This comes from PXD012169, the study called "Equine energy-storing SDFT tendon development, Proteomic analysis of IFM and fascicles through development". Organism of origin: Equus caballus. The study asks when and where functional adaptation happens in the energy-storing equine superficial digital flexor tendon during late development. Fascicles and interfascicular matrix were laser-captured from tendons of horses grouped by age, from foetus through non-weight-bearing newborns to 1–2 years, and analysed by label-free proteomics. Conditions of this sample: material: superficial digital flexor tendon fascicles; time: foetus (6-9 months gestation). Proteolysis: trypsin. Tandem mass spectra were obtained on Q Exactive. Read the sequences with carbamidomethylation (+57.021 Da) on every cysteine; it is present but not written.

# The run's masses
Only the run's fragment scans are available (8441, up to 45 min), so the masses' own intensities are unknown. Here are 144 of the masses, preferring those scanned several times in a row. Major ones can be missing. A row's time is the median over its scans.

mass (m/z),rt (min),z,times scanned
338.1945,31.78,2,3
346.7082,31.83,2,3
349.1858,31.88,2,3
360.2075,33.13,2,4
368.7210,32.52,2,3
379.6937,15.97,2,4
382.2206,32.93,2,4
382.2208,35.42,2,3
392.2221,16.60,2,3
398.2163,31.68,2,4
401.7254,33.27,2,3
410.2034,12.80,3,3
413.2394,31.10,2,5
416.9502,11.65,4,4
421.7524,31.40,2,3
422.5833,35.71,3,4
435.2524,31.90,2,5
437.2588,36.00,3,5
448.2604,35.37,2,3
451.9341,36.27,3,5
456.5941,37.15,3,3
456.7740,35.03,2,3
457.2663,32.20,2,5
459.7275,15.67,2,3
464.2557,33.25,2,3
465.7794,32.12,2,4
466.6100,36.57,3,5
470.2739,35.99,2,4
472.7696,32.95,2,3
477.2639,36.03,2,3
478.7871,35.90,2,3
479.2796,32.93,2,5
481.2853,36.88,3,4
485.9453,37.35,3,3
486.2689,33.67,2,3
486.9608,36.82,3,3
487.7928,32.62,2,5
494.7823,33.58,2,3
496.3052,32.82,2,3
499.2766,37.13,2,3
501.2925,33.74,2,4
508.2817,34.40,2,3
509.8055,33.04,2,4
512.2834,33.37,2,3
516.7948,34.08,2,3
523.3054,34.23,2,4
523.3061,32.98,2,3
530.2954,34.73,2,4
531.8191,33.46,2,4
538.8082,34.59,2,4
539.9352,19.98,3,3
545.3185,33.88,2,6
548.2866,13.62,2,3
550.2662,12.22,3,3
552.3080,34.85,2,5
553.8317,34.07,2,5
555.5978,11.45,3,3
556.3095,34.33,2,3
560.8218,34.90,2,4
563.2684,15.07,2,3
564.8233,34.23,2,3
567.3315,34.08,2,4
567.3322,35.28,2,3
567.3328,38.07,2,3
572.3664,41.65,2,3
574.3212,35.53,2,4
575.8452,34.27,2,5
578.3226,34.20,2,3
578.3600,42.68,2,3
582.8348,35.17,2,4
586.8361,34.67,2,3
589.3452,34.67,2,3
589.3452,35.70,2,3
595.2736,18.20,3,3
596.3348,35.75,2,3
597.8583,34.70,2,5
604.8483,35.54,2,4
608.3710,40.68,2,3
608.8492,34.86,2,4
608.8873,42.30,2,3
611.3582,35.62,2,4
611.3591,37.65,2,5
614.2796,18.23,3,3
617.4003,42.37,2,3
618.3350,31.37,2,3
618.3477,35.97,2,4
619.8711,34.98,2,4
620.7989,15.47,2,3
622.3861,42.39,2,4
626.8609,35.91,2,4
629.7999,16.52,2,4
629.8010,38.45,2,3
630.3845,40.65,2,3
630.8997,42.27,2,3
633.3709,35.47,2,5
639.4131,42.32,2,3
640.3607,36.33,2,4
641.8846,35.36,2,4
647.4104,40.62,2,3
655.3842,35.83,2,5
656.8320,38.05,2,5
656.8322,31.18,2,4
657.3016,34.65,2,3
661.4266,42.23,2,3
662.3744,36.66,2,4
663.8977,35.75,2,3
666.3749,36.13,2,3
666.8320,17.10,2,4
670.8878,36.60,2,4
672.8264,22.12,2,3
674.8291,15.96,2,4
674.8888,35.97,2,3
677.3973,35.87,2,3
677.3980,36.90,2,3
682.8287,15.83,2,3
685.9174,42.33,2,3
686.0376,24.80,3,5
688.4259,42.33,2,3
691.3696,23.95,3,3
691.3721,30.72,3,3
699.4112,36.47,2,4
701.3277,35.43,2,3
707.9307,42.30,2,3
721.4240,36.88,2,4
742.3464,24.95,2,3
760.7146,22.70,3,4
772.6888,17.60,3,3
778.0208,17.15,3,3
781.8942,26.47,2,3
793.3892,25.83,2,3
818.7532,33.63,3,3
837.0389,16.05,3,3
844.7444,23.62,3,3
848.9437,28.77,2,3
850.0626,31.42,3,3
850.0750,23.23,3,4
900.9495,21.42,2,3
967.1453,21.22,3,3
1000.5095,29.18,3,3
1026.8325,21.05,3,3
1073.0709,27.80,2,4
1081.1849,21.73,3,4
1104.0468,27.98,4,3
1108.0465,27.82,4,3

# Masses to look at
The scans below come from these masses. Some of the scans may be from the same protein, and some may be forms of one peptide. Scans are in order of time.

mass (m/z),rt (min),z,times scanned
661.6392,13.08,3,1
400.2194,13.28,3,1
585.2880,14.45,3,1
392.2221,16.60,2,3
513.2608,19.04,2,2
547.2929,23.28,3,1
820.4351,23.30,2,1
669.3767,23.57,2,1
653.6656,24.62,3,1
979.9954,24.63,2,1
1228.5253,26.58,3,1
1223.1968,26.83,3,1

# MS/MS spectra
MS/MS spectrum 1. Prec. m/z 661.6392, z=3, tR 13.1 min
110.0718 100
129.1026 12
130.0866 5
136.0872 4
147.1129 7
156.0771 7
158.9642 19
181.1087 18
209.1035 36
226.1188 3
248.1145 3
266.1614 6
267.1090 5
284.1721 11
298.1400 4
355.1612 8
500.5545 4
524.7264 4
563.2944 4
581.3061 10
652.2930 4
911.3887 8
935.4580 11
Peak identities: y1 +K (147.1129); y2 +H (284.1721); y5 +PAE (581.3061); y8 +PQE (935.4580); b2 +HA (209.1035); b8 (911.3887); b9 2+ +H (524.7264); y1-H2O (129.1026); y1-NH3 (130.0866); y2-H2O (266.1614); y5-H2O (563.2944); a2 (181.1087); internal-PQ (226.1188); internal-EH (267.1090); internal-EPA (298.1400); internal-PQE (355.1612); internal-PQEPAE (652.2930); immonium H (110.0718)
Suggested sequence: HATKDDNEHPQEPAEHK
ID confidence: strong, 90%
Protein: Serpin family A member 1 (SERPINA1, A0A5F5PRE7)

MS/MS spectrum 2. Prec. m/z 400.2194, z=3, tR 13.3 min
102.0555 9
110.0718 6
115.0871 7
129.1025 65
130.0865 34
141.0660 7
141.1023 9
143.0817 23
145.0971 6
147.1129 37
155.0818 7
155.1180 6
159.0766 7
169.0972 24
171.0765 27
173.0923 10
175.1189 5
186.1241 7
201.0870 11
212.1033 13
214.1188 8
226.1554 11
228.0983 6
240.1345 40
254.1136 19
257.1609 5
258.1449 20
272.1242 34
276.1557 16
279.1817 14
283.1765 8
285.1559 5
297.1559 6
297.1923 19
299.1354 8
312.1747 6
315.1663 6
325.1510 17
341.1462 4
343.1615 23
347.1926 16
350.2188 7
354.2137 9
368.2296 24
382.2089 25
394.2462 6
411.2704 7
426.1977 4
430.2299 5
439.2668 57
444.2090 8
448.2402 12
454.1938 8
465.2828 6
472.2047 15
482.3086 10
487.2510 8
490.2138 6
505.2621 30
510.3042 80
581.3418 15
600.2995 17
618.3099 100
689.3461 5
Peak identities: y1 +K (147.1129); y2 +E (276.1557); y3 +A (347.1926); y4 +T (448.2402); y5 +G (505.2621); y6 +P(ox) (618.3099); y7 +A (689.3461); y11 2+ (487.2510); b2 +KP (226.1554); b3 +A (297.1923); b4 +A (368.2296); b5 +A (439.2668); b6 +A (510.3042); b7 +A (581.3418); y1-H2O (129.1025); y1-NH3 (130.0865); y2-H2O (258.1449); y4-H2O (430.2299); y6-H2O (600.2995); b3-H2O (279.1817); b4-H2O (350.2188); a5 (411.2704); a6 (482.3086); internal-AA-CO (115.0871); internal-GT-H2O (141.0660); internal-PA-CO (141.1023); internal-AA (143.0817); internal-TA-CO (145.0971); internal-TA-H2O (155.0818); internal-GT (159.0766); internal-PA (169.0972); internal-P(ox)G (171.0765); internal-TA (173.0923); internal-AE (201.0870); internal-AAA (214.1188); internal-PAA (240.1345); internal-P(ox)GT-H2O (254.1136); internal-P(ox)GT (272.1242); internal-AAAA (285.1559); internal-AP(ox)GT (343.1615); internal-PAAAA (382.2089); internal-P(ox)GTAE (472.2047); immonium E (102.0555)
Suggested sequence: KPAAAAAP(ox)GTAEK
ID confidence: strong, 90%
Protein: Serpin H1 (SERPINH1, A0A9L0RZN5)

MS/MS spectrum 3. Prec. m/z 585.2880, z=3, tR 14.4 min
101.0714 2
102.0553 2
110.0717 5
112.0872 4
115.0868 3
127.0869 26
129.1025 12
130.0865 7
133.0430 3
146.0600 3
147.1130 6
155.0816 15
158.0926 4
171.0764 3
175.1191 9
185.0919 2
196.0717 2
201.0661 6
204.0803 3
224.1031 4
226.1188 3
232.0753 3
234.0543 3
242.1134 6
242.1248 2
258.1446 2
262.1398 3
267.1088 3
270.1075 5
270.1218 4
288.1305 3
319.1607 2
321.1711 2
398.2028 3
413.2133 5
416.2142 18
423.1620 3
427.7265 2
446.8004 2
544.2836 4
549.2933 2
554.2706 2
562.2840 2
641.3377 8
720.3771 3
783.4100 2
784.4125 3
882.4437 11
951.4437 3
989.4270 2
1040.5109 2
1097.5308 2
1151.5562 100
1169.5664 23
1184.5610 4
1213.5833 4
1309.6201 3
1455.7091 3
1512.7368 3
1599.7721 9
Peak identities: y1 +K (147.1130); y2 +D (262.1398); y3 +G (319.1607); y4 +P (416.2142); y14 (1455.7091); y15 +G (1512.7368); y16 +S (1599.7721); b2 +GP (155.0816); b3 +S (242.1134); y1-H2O (129.1025); y1-NH3 (130.0865); y4-H2O (398.2028); y10-H2O (1040.5109); b3-H2O (224.1031); a2 (127.0869); internal-PGD (270.1075); immonium Q (101.0714); immonium E (102.0553); immonium R-NH3 (112.0872)
Suggested sequence: GPSGP(ox)QGVRGDKGEPGDK
ID confidence: very weak, 30%
Protein: Collagen type I alpha 2 chain (COL1A2, F6RTI8), if the peptide is right

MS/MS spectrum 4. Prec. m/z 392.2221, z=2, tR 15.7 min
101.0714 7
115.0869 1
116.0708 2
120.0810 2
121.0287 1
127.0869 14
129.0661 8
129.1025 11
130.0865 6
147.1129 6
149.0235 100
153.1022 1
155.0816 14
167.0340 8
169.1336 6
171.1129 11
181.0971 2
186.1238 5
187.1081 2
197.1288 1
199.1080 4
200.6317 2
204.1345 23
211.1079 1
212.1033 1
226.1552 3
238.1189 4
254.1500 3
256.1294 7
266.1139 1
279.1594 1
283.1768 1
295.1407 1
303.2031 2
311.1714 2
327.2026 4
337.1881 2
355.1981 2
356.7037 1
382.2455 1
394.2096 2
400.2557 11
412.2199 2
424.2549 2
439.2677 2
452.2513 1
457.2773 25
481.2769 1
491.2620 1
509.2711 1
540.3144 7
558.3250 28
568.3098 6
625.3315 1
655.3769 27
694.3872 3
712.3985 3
Peak identities: y1 +K (147.1129); y2 +G (204.1345); y3 +V (303.2031); y4 +P (400.2557); y4 2+ (200.6317); y5 +G (457.2773); y6 +T (558.3250); y7 +P (655.3769); y8 +G (712.3985); y8 2+ (356.7037); b2 +AG (129.0661); y1-H2O (129.1025); y1-NH3 (130.0865); y2-H2O (186.1238); y2-NH3 (187.1081); y4-H2O (382.2455); y6-H2O (540.3144); y8-H2O (694.3872); a2 (101.0714); internal-GP-CO (127.0869); internal-GP (155.0816); internal-PV-CO (169.1336); internal-PT-CO (171.1129); internal-PT-H2O (181.0971); internal-PV (197.1288); internal-PT (199.1080); internal-GPT-H2O (238.1189); internal-GPV (254.1500); internal-GPT (256.1294); internal-GPVG (311.1714); internal-TGPV (355.1981); internal-PTGPV (452.2513); internal-PTGPVG (509.2711)
Suggested sequence: AGPTGPVGK
ID confidence: very strong, 99%
Protein: Collagen type I alpha 2 chain (COL1A2, F6RTI8)

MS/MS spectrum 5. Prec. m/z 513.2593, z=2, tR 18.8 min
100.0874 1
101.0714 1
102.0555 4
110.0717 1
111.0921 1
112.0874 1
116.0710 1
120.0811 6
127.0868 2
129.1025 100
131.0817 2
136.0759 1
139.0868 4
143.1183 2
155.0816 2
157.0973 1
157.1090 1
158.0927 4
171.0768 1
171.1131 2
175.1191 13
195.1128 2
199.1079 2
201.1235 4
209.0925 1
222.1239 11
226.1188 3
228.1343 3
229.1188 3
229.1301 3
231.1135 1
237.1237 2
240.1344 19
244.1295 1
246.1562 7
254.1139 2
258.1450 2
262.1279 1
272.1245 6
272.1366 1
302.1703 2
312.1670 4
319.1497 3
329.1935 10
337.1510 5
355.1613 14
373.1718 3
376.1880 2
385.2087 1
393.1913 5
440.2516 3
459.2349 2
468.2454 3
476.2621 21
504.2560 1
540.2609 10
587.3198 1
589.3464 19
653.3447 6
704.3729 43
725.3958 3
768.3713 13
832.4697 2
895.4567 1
Peak identities: y1 +R (175.1191); y2 +A (246.1562); y3 +M(ox) (393.1913); y4 +F (540.2609); y5 +L (653.3447); y6 +D (768.3713); b2 +EK (258.1450); b3 +D (373.1718); y1-H2O (157.1090); y1-NH3 (158.0927); y2-NH3 (229.1301); y3-CH4SO (329.1935); y4-CH4SO (476.2621); y5-CH4SO (589.3464); y6-CH4SO (704.3729); y7-CH4SO (832.4697); b2-H2O (240.1344); b3-H2O (355.1613); b4-H2O (468.2454); a1 (102.0555); precursor-H2O 2+ (504.2560); internal-DLF (376.1880); immonium R-NH3 (112.0874); immonium F (120.0811)
Suggested sequence: EKDLFM(ox)AR
ID confidence: very strong, 99%
Protein: Alpha-fetoprotein (AFP, P49066)

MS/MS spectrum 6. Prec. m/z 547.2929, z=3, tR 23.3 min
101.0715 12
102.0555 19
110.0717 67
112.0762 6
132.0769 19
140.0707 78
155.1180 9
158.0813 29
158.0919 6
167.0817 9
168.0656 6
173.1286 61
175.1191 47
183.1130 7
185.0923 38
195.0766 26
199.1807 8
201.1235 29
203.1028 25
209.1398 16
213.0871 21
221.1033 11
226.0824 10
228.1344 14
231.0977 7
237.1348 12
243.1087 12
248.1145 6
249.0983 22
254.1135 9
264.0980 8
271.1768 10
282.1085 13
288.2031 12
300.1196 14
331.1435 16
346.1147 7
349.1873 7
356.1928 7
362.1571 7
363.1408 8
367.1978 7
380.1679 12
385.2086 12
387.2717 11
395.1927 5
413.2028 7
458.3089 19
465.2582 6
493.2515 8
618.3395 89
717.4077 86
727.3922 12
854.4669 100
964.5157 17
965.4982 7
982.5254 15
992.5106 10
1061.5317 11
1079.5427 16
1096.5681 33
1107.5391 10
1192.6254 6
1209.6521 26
Peak identities: y1 +R (175.1191); y2 +I (288.2031); y3 +V (387.2717); y4 +A (458.3089); y5 +C (618.3395); y6 +V (717.4077); y7 +H (854.4669); y8 +Q (982.5254); y9 +N (1096.5681); y10 +L (1209.6521); b2 +ET (231.0977); y1-NH3 (158.0919); y2-NH3 (271.1768); y8-NH3 (965.4982); y9-NH3 (1079.5427); y10-NH3 (1192.6254); b2-H2O (213.0871); b3-H2O (300.1196); b4-H2O (413.2028); a1 (102.0555); a2 (203.1028); internal-SL-CO (173.1286); internal-SL-H2O (183.1130); internal-SL (201.1235); internal-HV-CO (209.1398); internal-LN (228.1344); internal-HV (237.1348); internal-NQ (243.1087); internal-VCA (331.1435); internal-LNQ (356.1928); internal-NQH (380.1679); internal-LNQH (493.2515); immonium Q (101.0715); immonium H (110.0717)
Suggested sequence: ETSLLNQHVCAVIR
ID confidence: very strong, 99%
Protein: Alpha-fetoprotein (AFP, P49066)

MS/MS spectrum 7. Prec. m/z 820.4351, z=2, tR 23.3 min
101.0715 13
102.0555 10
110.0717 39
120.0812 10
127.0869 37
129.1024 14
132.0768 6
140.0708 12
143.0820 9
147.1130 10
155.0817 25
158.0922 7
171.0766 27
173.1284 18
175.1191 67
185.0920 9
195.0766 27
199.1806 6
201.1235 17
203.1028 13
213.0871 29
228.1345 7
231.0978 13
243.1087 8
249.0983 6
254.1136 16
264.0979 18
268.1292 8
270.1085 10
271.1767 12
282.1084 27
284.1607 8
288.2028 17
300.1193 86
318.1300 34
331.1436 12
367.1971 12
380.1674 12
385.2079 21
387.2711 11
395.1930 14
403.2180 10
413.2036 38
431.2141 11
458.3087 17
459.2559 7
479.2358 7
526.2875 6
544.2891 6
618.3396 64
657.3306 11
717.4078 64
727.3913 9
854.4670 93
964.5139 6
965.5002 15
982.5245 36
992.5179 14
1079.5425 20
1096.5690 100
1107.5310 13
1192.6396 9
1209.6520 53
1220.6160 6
Same neutral mass as scan 6, at another charge and at about the same time. Recurring here: scan 6's y3, y4, y5, y6, y7, y8, y9 and y10.
Peak identities: y1 +R (175.1191); y2 +I (288.2028); y3 +V (387.2711); y4 +A (458.3087); y5 +C (618.3396); y6 +V (717.4078); y7 +H (854.4670); y8 +Q (982.5245); y9 +N (1096.5690); y10 +L (1209.6520); b2 +ET (231.0978); b3 +S (318.1300); b4 +L (431.2141); y1-NH3 (158.0922); y2-NH3 (271.1767); y8-NH3 (965.5002); y9-NH3 (1079.5425); b2-H2O (213.0871); b3-H2O (300.1193); b4-H2O (413.2036); b5-H2O (526.2875); a1 (102.0555); a2 (203.1028); a4 (403.2180); internal-SL-CO (173.1284); internal-SL (201.1235); internal-LN (228.1345); internal-NQ (243.1087); internal-VCA (331.1436); internal-NQH (380.1674); internal-NQHV (479.2358); immonium Q (101.0715); immonium H (110.0717)
Suggested sequence: ETSLLNQHVCAVIR
ID confidence: very strong, 99%
Protein: Alpha-fetoprotein (AFP, P49066)

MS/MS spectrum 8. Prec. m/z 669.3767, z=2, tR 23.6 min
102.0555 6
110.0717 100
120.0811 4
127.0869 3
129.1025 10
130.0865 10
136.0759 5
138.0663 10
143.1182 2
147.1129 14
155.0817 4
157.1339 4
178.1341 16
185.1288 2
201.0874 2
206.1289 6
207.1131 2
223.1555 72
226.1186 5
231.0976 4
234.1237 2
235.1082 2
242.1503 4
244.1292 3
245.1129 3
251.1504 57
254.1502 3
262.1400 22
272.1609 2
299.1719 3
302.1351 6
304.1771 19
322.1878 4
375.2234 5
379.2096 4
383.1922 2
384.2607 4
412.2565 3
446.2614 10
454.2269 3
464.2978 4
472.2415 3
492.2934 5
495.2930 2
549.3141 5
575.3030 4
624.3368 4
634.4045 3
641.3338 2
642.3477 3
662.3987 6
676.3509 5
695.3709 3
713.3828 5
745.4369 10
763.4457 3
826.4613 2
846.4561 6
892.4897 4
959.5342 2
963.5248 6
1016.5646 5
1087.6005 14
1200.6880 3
Peak identities: y1 +K (147.1129); y2 +D (262.1400); y3 +I (375.2234); y4 +A (446.2614); y5 +E (575.3030); y6 +T (676.3509); y8 +GL (846.4561); y9 +L (959.5342); y10 +G (1016.5646); y11 +A (1087.6005); y12 +L (1200.6880); b2 +HL (251.1504); b3 +A (322.1878); b4 +G (379.2096); b5 +L (492.2934); b6 +G (549.3141); b7 +L (662.3987); b8 +T (763.4457); b9 +E (892.4897); b10 +A (963.5248); y1-H2O (129.1025); y1-NH3 (130.0865); y2-H2O (244.1292); y2-NH3 (245.1129); b3-H2O (304.1771); b8-H2O (745.4369); a2 (223.1555); a5 (464.2978); a7 (634.4045); internal-LA-CO (157.1339); internal-LA (185.1288); internal-EA (201.0874); internal-TE (231.0976); internal-LAG (242.1503); internal-GLT-H2O (254.1502); internal-GLT (272.1609); internal-AGLG (299.1719); internal-TEA (302.1351); immonium E (102.0555); immonium H (110.0717)
Suggested sequence: HLAGLGLTEAIDK
ID confidence: very strong, 99%
Protein: Serpin H1 (SERPINH1, A0A9L0RZN5)

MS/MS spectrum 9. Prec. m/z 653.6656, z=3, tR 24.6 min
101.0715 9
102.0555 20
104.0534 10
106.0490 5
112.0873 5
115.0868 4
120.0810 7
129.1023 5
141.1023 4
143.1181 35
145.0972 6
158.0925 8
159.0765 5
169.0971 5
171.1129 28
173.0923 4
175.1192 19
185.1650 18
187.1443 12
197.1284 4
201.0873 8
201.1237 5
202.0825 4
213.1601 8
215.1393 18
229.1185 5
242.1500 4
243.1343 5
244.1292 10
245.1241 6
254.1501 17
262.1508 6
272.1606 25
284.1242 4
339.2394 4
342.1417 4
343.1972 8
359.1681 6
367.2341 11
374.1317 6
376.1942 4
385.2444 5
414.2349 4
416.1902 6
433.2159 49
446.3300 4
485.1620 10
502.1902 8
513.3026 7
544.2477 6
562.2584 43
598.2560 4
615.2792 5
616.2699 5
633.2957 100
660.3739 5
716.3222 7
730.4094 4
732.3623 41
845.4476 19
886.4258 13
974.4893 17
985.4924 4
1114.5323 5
Peak identities: y1 +R (175.1192); y2 +S (262.1508); y3 +N (376.1942); y4 +G (433.2159); y5 +E (562.2584); y6 +A (633.2957); y7 +V (732.3623); y8 +L (845.4476); y9 +E (974.4893); b2 +AV (171.1129); b3 +T (272.1606); b4 +L (385.2444); b5 +Q (513.3026); b9 (886.4258); b10 +V (985.4924); b11 +E (1114.5323); y1-NH3 (158.0925); y2-NH3 (245.1241); y3-NH3 (359.1681); y4-NH3 (416.1902); y5-H2O (544.2477); y6-H2O (615.2792); y6-NH3 (616.2699); b3-H2O (254.1501); b4-H2O (367.2341); a2 (143.1181); internal-AE-CO (173.0923); internal-LV-CO (185.1650); internal-TL-CO (187.1443); internal-TL-H2O (197.1284); internal-AE (201.0873); internal-VT (201.1237); internal-SN (202.0825); internal-LV (213.1601); internal-TL (215.1393); internal-VE (229.1185); internal-LQ (242.1500); internal-EL (243.1343); internal-TLQ (343.1972); internal-GSND (374.1317); immonium Q (101.0715); immonium E (102.0555); immonium R-NH3 (112.0873)
Suggested sequence: AVTLQGSNDVELVAEGNSR
ID confidence: very strong, 99%
Protein: Collagen type I alpha 2 chain (COL1A2, F6RTI8)

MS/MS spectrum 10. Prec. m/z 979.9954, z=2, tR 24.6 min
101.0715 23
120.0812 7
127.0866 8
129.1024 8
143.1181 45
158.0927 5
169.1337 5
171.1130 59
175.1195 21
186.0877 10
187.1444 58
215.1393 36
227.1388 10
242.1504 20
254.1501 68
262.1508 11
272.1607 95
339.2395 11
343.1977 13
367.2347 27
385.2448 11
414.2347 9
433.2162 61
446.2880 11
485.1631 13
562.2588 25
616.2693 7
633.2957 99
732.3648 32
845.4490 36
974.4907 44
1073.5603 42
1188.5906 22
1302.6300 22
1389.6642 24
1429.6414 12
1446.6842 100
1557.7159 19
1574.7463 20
Same neutral mass as scan 9, at another charge and at about the same time. The peaks in common include that scan's y1, y2, y4, y5, y6, y7, y8 and y9.
Peak identities: y1 +R (175.1195); y2 +S (262.1508); y4 +GN (433.2162); y5 +E (562.2588); y6 +A (633.2957); y7 +V (732.3648); y8 +L (845.4490); y9 +E (974.4907); y10 +V (1073.5603); y11 +D (1188.5906); y12 +N (1302.6300); y13 +S (1389.6642); y14 +G (1446.6842); y15 +Q (1574.7463); b2 +AV (171.1130); b3 +T (272.1607); b4 +L (385.2448); y1-NH3 (158.0927); y6-NH3 (616.2693); y15-NH3 (1557.7159); b3-H2O (254.1501); b4-H2O (367.2347); a2 (143.1181); internal-QG (186.0877); internal-TL-CO (187.1444); internal-TL (215.1393); internal-LQ (242.1504); internal-TLQ (343.1977); immonium Q (101.0715)
Suggested sequence: AVTLQGSNDVELVAEGNSR
ID confidence: very strong, 99%
Protein: Collagen type I alpha 2 chain (COL1A2, F6RTI8)

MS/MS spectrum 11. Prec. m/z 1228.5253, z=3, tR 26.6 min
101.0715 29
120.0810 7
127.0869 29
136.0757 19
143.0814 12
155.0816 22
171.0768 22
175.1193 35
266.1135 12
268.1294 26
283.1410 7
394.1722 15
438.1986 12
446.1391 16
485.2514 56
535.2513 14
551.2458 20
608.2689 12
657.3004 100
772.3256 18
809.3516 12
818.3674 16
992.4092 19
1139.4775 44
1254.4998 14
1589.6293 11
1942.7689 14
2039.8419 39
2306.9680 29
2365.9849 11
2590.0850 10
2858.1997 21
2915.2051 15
Peak identities: y1 +R (175.1193); y3 +FY (485.2514); y5 +GD (657.3004); y6 +D (772.3256); y8 +GY (992.4092); y9 +F (1139.4775); y10 +D (1254.4998); y19 (2039.8419); y22 +P(ox)PG (2306.9680); y25 +P(ox)P(ox)G (2590.0850); b10-H2O (809.3516); internal-GP-CO (127.0869); internal-P(ox)G-CO (143.0814); internal-GP (155.0816); internal-P(ox)G (171.0768); internal-GPP(ox) (268.1294); internal-QGP (283.1410); internal-P(ox)GP(ox)PG (438.1986); internal-P(ox)GP(ox)PGP (535.2513); internal-PP(ox)GP(ox)P(ox)G (551.2458); immonium Q (101.0715); immonium F (120.0810); immonium Y (136.0757)
Suggested sequence: GSQGSQGPAGPP(ox)GP(ox)P(ox)GP(ox)PGPP(ox)GPSGGGYDFGYDGDFYR
ID confidence: very weak, 25%
Not ruled out: GSQGSQGPAGPPGP(ox)P(ox)GP(ox)P(ox)GPP(ox)GPSGGGYDFGYDGDFYR (very weak, 5%)
These differ only in where the modification sits.
Protein: Collagen type I alpha 2 chain (COL1A2, F6RTI8), if the peptide is right

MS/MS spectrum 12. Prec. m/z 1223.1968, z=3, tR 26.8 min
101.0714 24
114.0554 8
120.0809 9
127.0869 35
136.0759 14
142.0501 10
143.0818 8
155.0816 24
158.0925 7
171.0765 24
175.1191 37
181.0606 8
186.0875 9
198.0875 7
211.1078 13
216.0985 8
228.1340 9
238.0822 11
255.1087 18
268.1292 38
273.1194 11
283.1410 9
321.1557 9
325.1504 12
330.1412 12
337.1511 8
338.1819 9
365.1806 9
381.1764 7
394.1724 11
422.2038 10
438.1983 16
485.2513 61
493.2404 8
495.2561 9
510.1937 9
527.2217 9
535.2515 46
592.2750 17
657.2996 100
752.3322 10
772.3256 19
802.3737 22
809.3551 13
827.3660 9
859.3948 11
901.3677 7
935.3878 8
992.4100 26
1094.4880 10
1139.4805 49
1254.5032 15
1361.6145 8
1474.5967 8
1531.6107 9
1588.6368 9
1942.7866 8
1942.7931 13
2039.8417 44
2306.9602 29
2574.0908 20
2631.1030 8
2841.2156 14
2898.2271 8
Peak identities: y1 +R (175.1191); y2 +Y (338.1819); y3 +F (485.2513); y5 +GD (657.2996); y6 +D (772.3256); y7 +Y (935.3878); y8 +G (992.4100); y9 +F (1139.4805); y10 +D (1254.5032); y12 +GY (1474.5967); y13 +G (1531.6107); y14 +G (1588.6368); y18 (1942.7866); y19 +P (2039.8417); y22 +PP(ox)G (2306.9602); y25 +PP(ox)G (2574.0908); y26 +G (2631.1030); y28 +PP(ox) (2841.2156); y29 +G (2898.2271); b3 +GSQ (273.1194); b4 +G (330.1412); b10 (827.3660); b13 +PP(ox)G (1094.4880); b16 +PP(ox)G (1361.6145); y1-NH3 (158.0925); y2-NH3 (321.1557); b3-H2O (255.1087); b6-H2O (527.2217); b9-H2O (752.3322); b10-H2O (809.3551); internal-GP-CO (127.0869); internal-P(ox)G-CO (143.0818); internal-GP (155.0816); internal-P(ox)G (171.0765); internal-QG (186.0875); internal-SQ-H2O (198.0875); internal-PP(ox) (211.1078); internal-SQ (216.0985); internal-GPP(ox) (268.1292); internal-QGP (283.1410); internal-GPP(ox)G (325.1504); internal-PP(ox)GP (365.1806); internal-P(ox)GPP(ox) (381.1764); internal-P(ox)GPP(ox)G (438.1983); internal-PAGPP(ox)G (493.2404); internal-PP(ox)GPP(ox)G (535.2515); immonium Q (101.0714); immonium F (120.0809); immonium Y (136.0759)
Suggested sequence: GSQGSQGPAGPP(ox)GPP(ox)GPP(ox)GPP(ox)GPSGGGYDFGYDGDFYR
ID confidence: weak, 55%
Protein: Collagen type I alpha 2 chain (COL1A2, F6RTI8), if the peptide is right

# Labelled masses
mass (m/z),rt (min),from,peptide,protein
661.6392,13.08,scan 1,HATKDDNEHPQEPAEHK,SERPINA1
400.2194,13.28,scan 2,KPAAAAAP(ox)GTAEK,SERPINH1
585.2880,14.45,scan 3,GPSGP(ox)QGVRGDKGEPGDK (only a guess),"COL1A2, if the peptide is right"
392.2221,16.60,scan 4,AGPTGPVGK,COL1A2
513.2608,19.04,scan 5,EKDLFM(ox)AR,AFP
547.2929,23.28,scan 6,ETSLLNQHVCAVIR,AFP
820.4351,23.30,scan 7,ETSLLNQHVCAVIR,AFP
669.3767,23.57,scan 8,HLAGLGLTEAIDK,SERPINH1
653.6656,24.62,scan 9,AVTLQGSNDVELVAEGNSR,COL1A2
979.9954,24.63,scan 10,AVTLQGSNDVELVAEGNSR,COL1A2
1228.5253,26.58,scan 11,GSQGSQGPAGPP(ox)GP(ox)P(ox)GP(ox)PGPP(ox)GPSGGGYDFGYDGDFYR (only a guess),"COL1A2, if the peptide is right"
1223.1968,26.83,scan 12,GSQGSQGPAGPP(ox)GPP(ox)GPP(ox)GPP(ox)GPSGGGYDFGYDGDFYR (uncertain),"COL1A2, if the peptide is right"

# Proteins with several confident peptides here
- Scans 2 and 8: 2 peptides of Serpin H1 (SERPINH1, A0A9L0RZN5). These scans cover residues 16-28 and 313-325 of its 411 residues.
- Scans 4, 9 and 10: 2 peptides of Collagen type I alpha 2 chain (COL1A2, F6RTI8). These scans cover residues 1054-1062 and 1287-1305 of its 1364 residues. Scans 3, 11 and 12 may belong here too.
- Scans 5, 6 and 7: 2 peptides of Alpha-fetoprotein (AFP, P49066). These scans cover residues 215-228 and 346-353 of its 609 residues.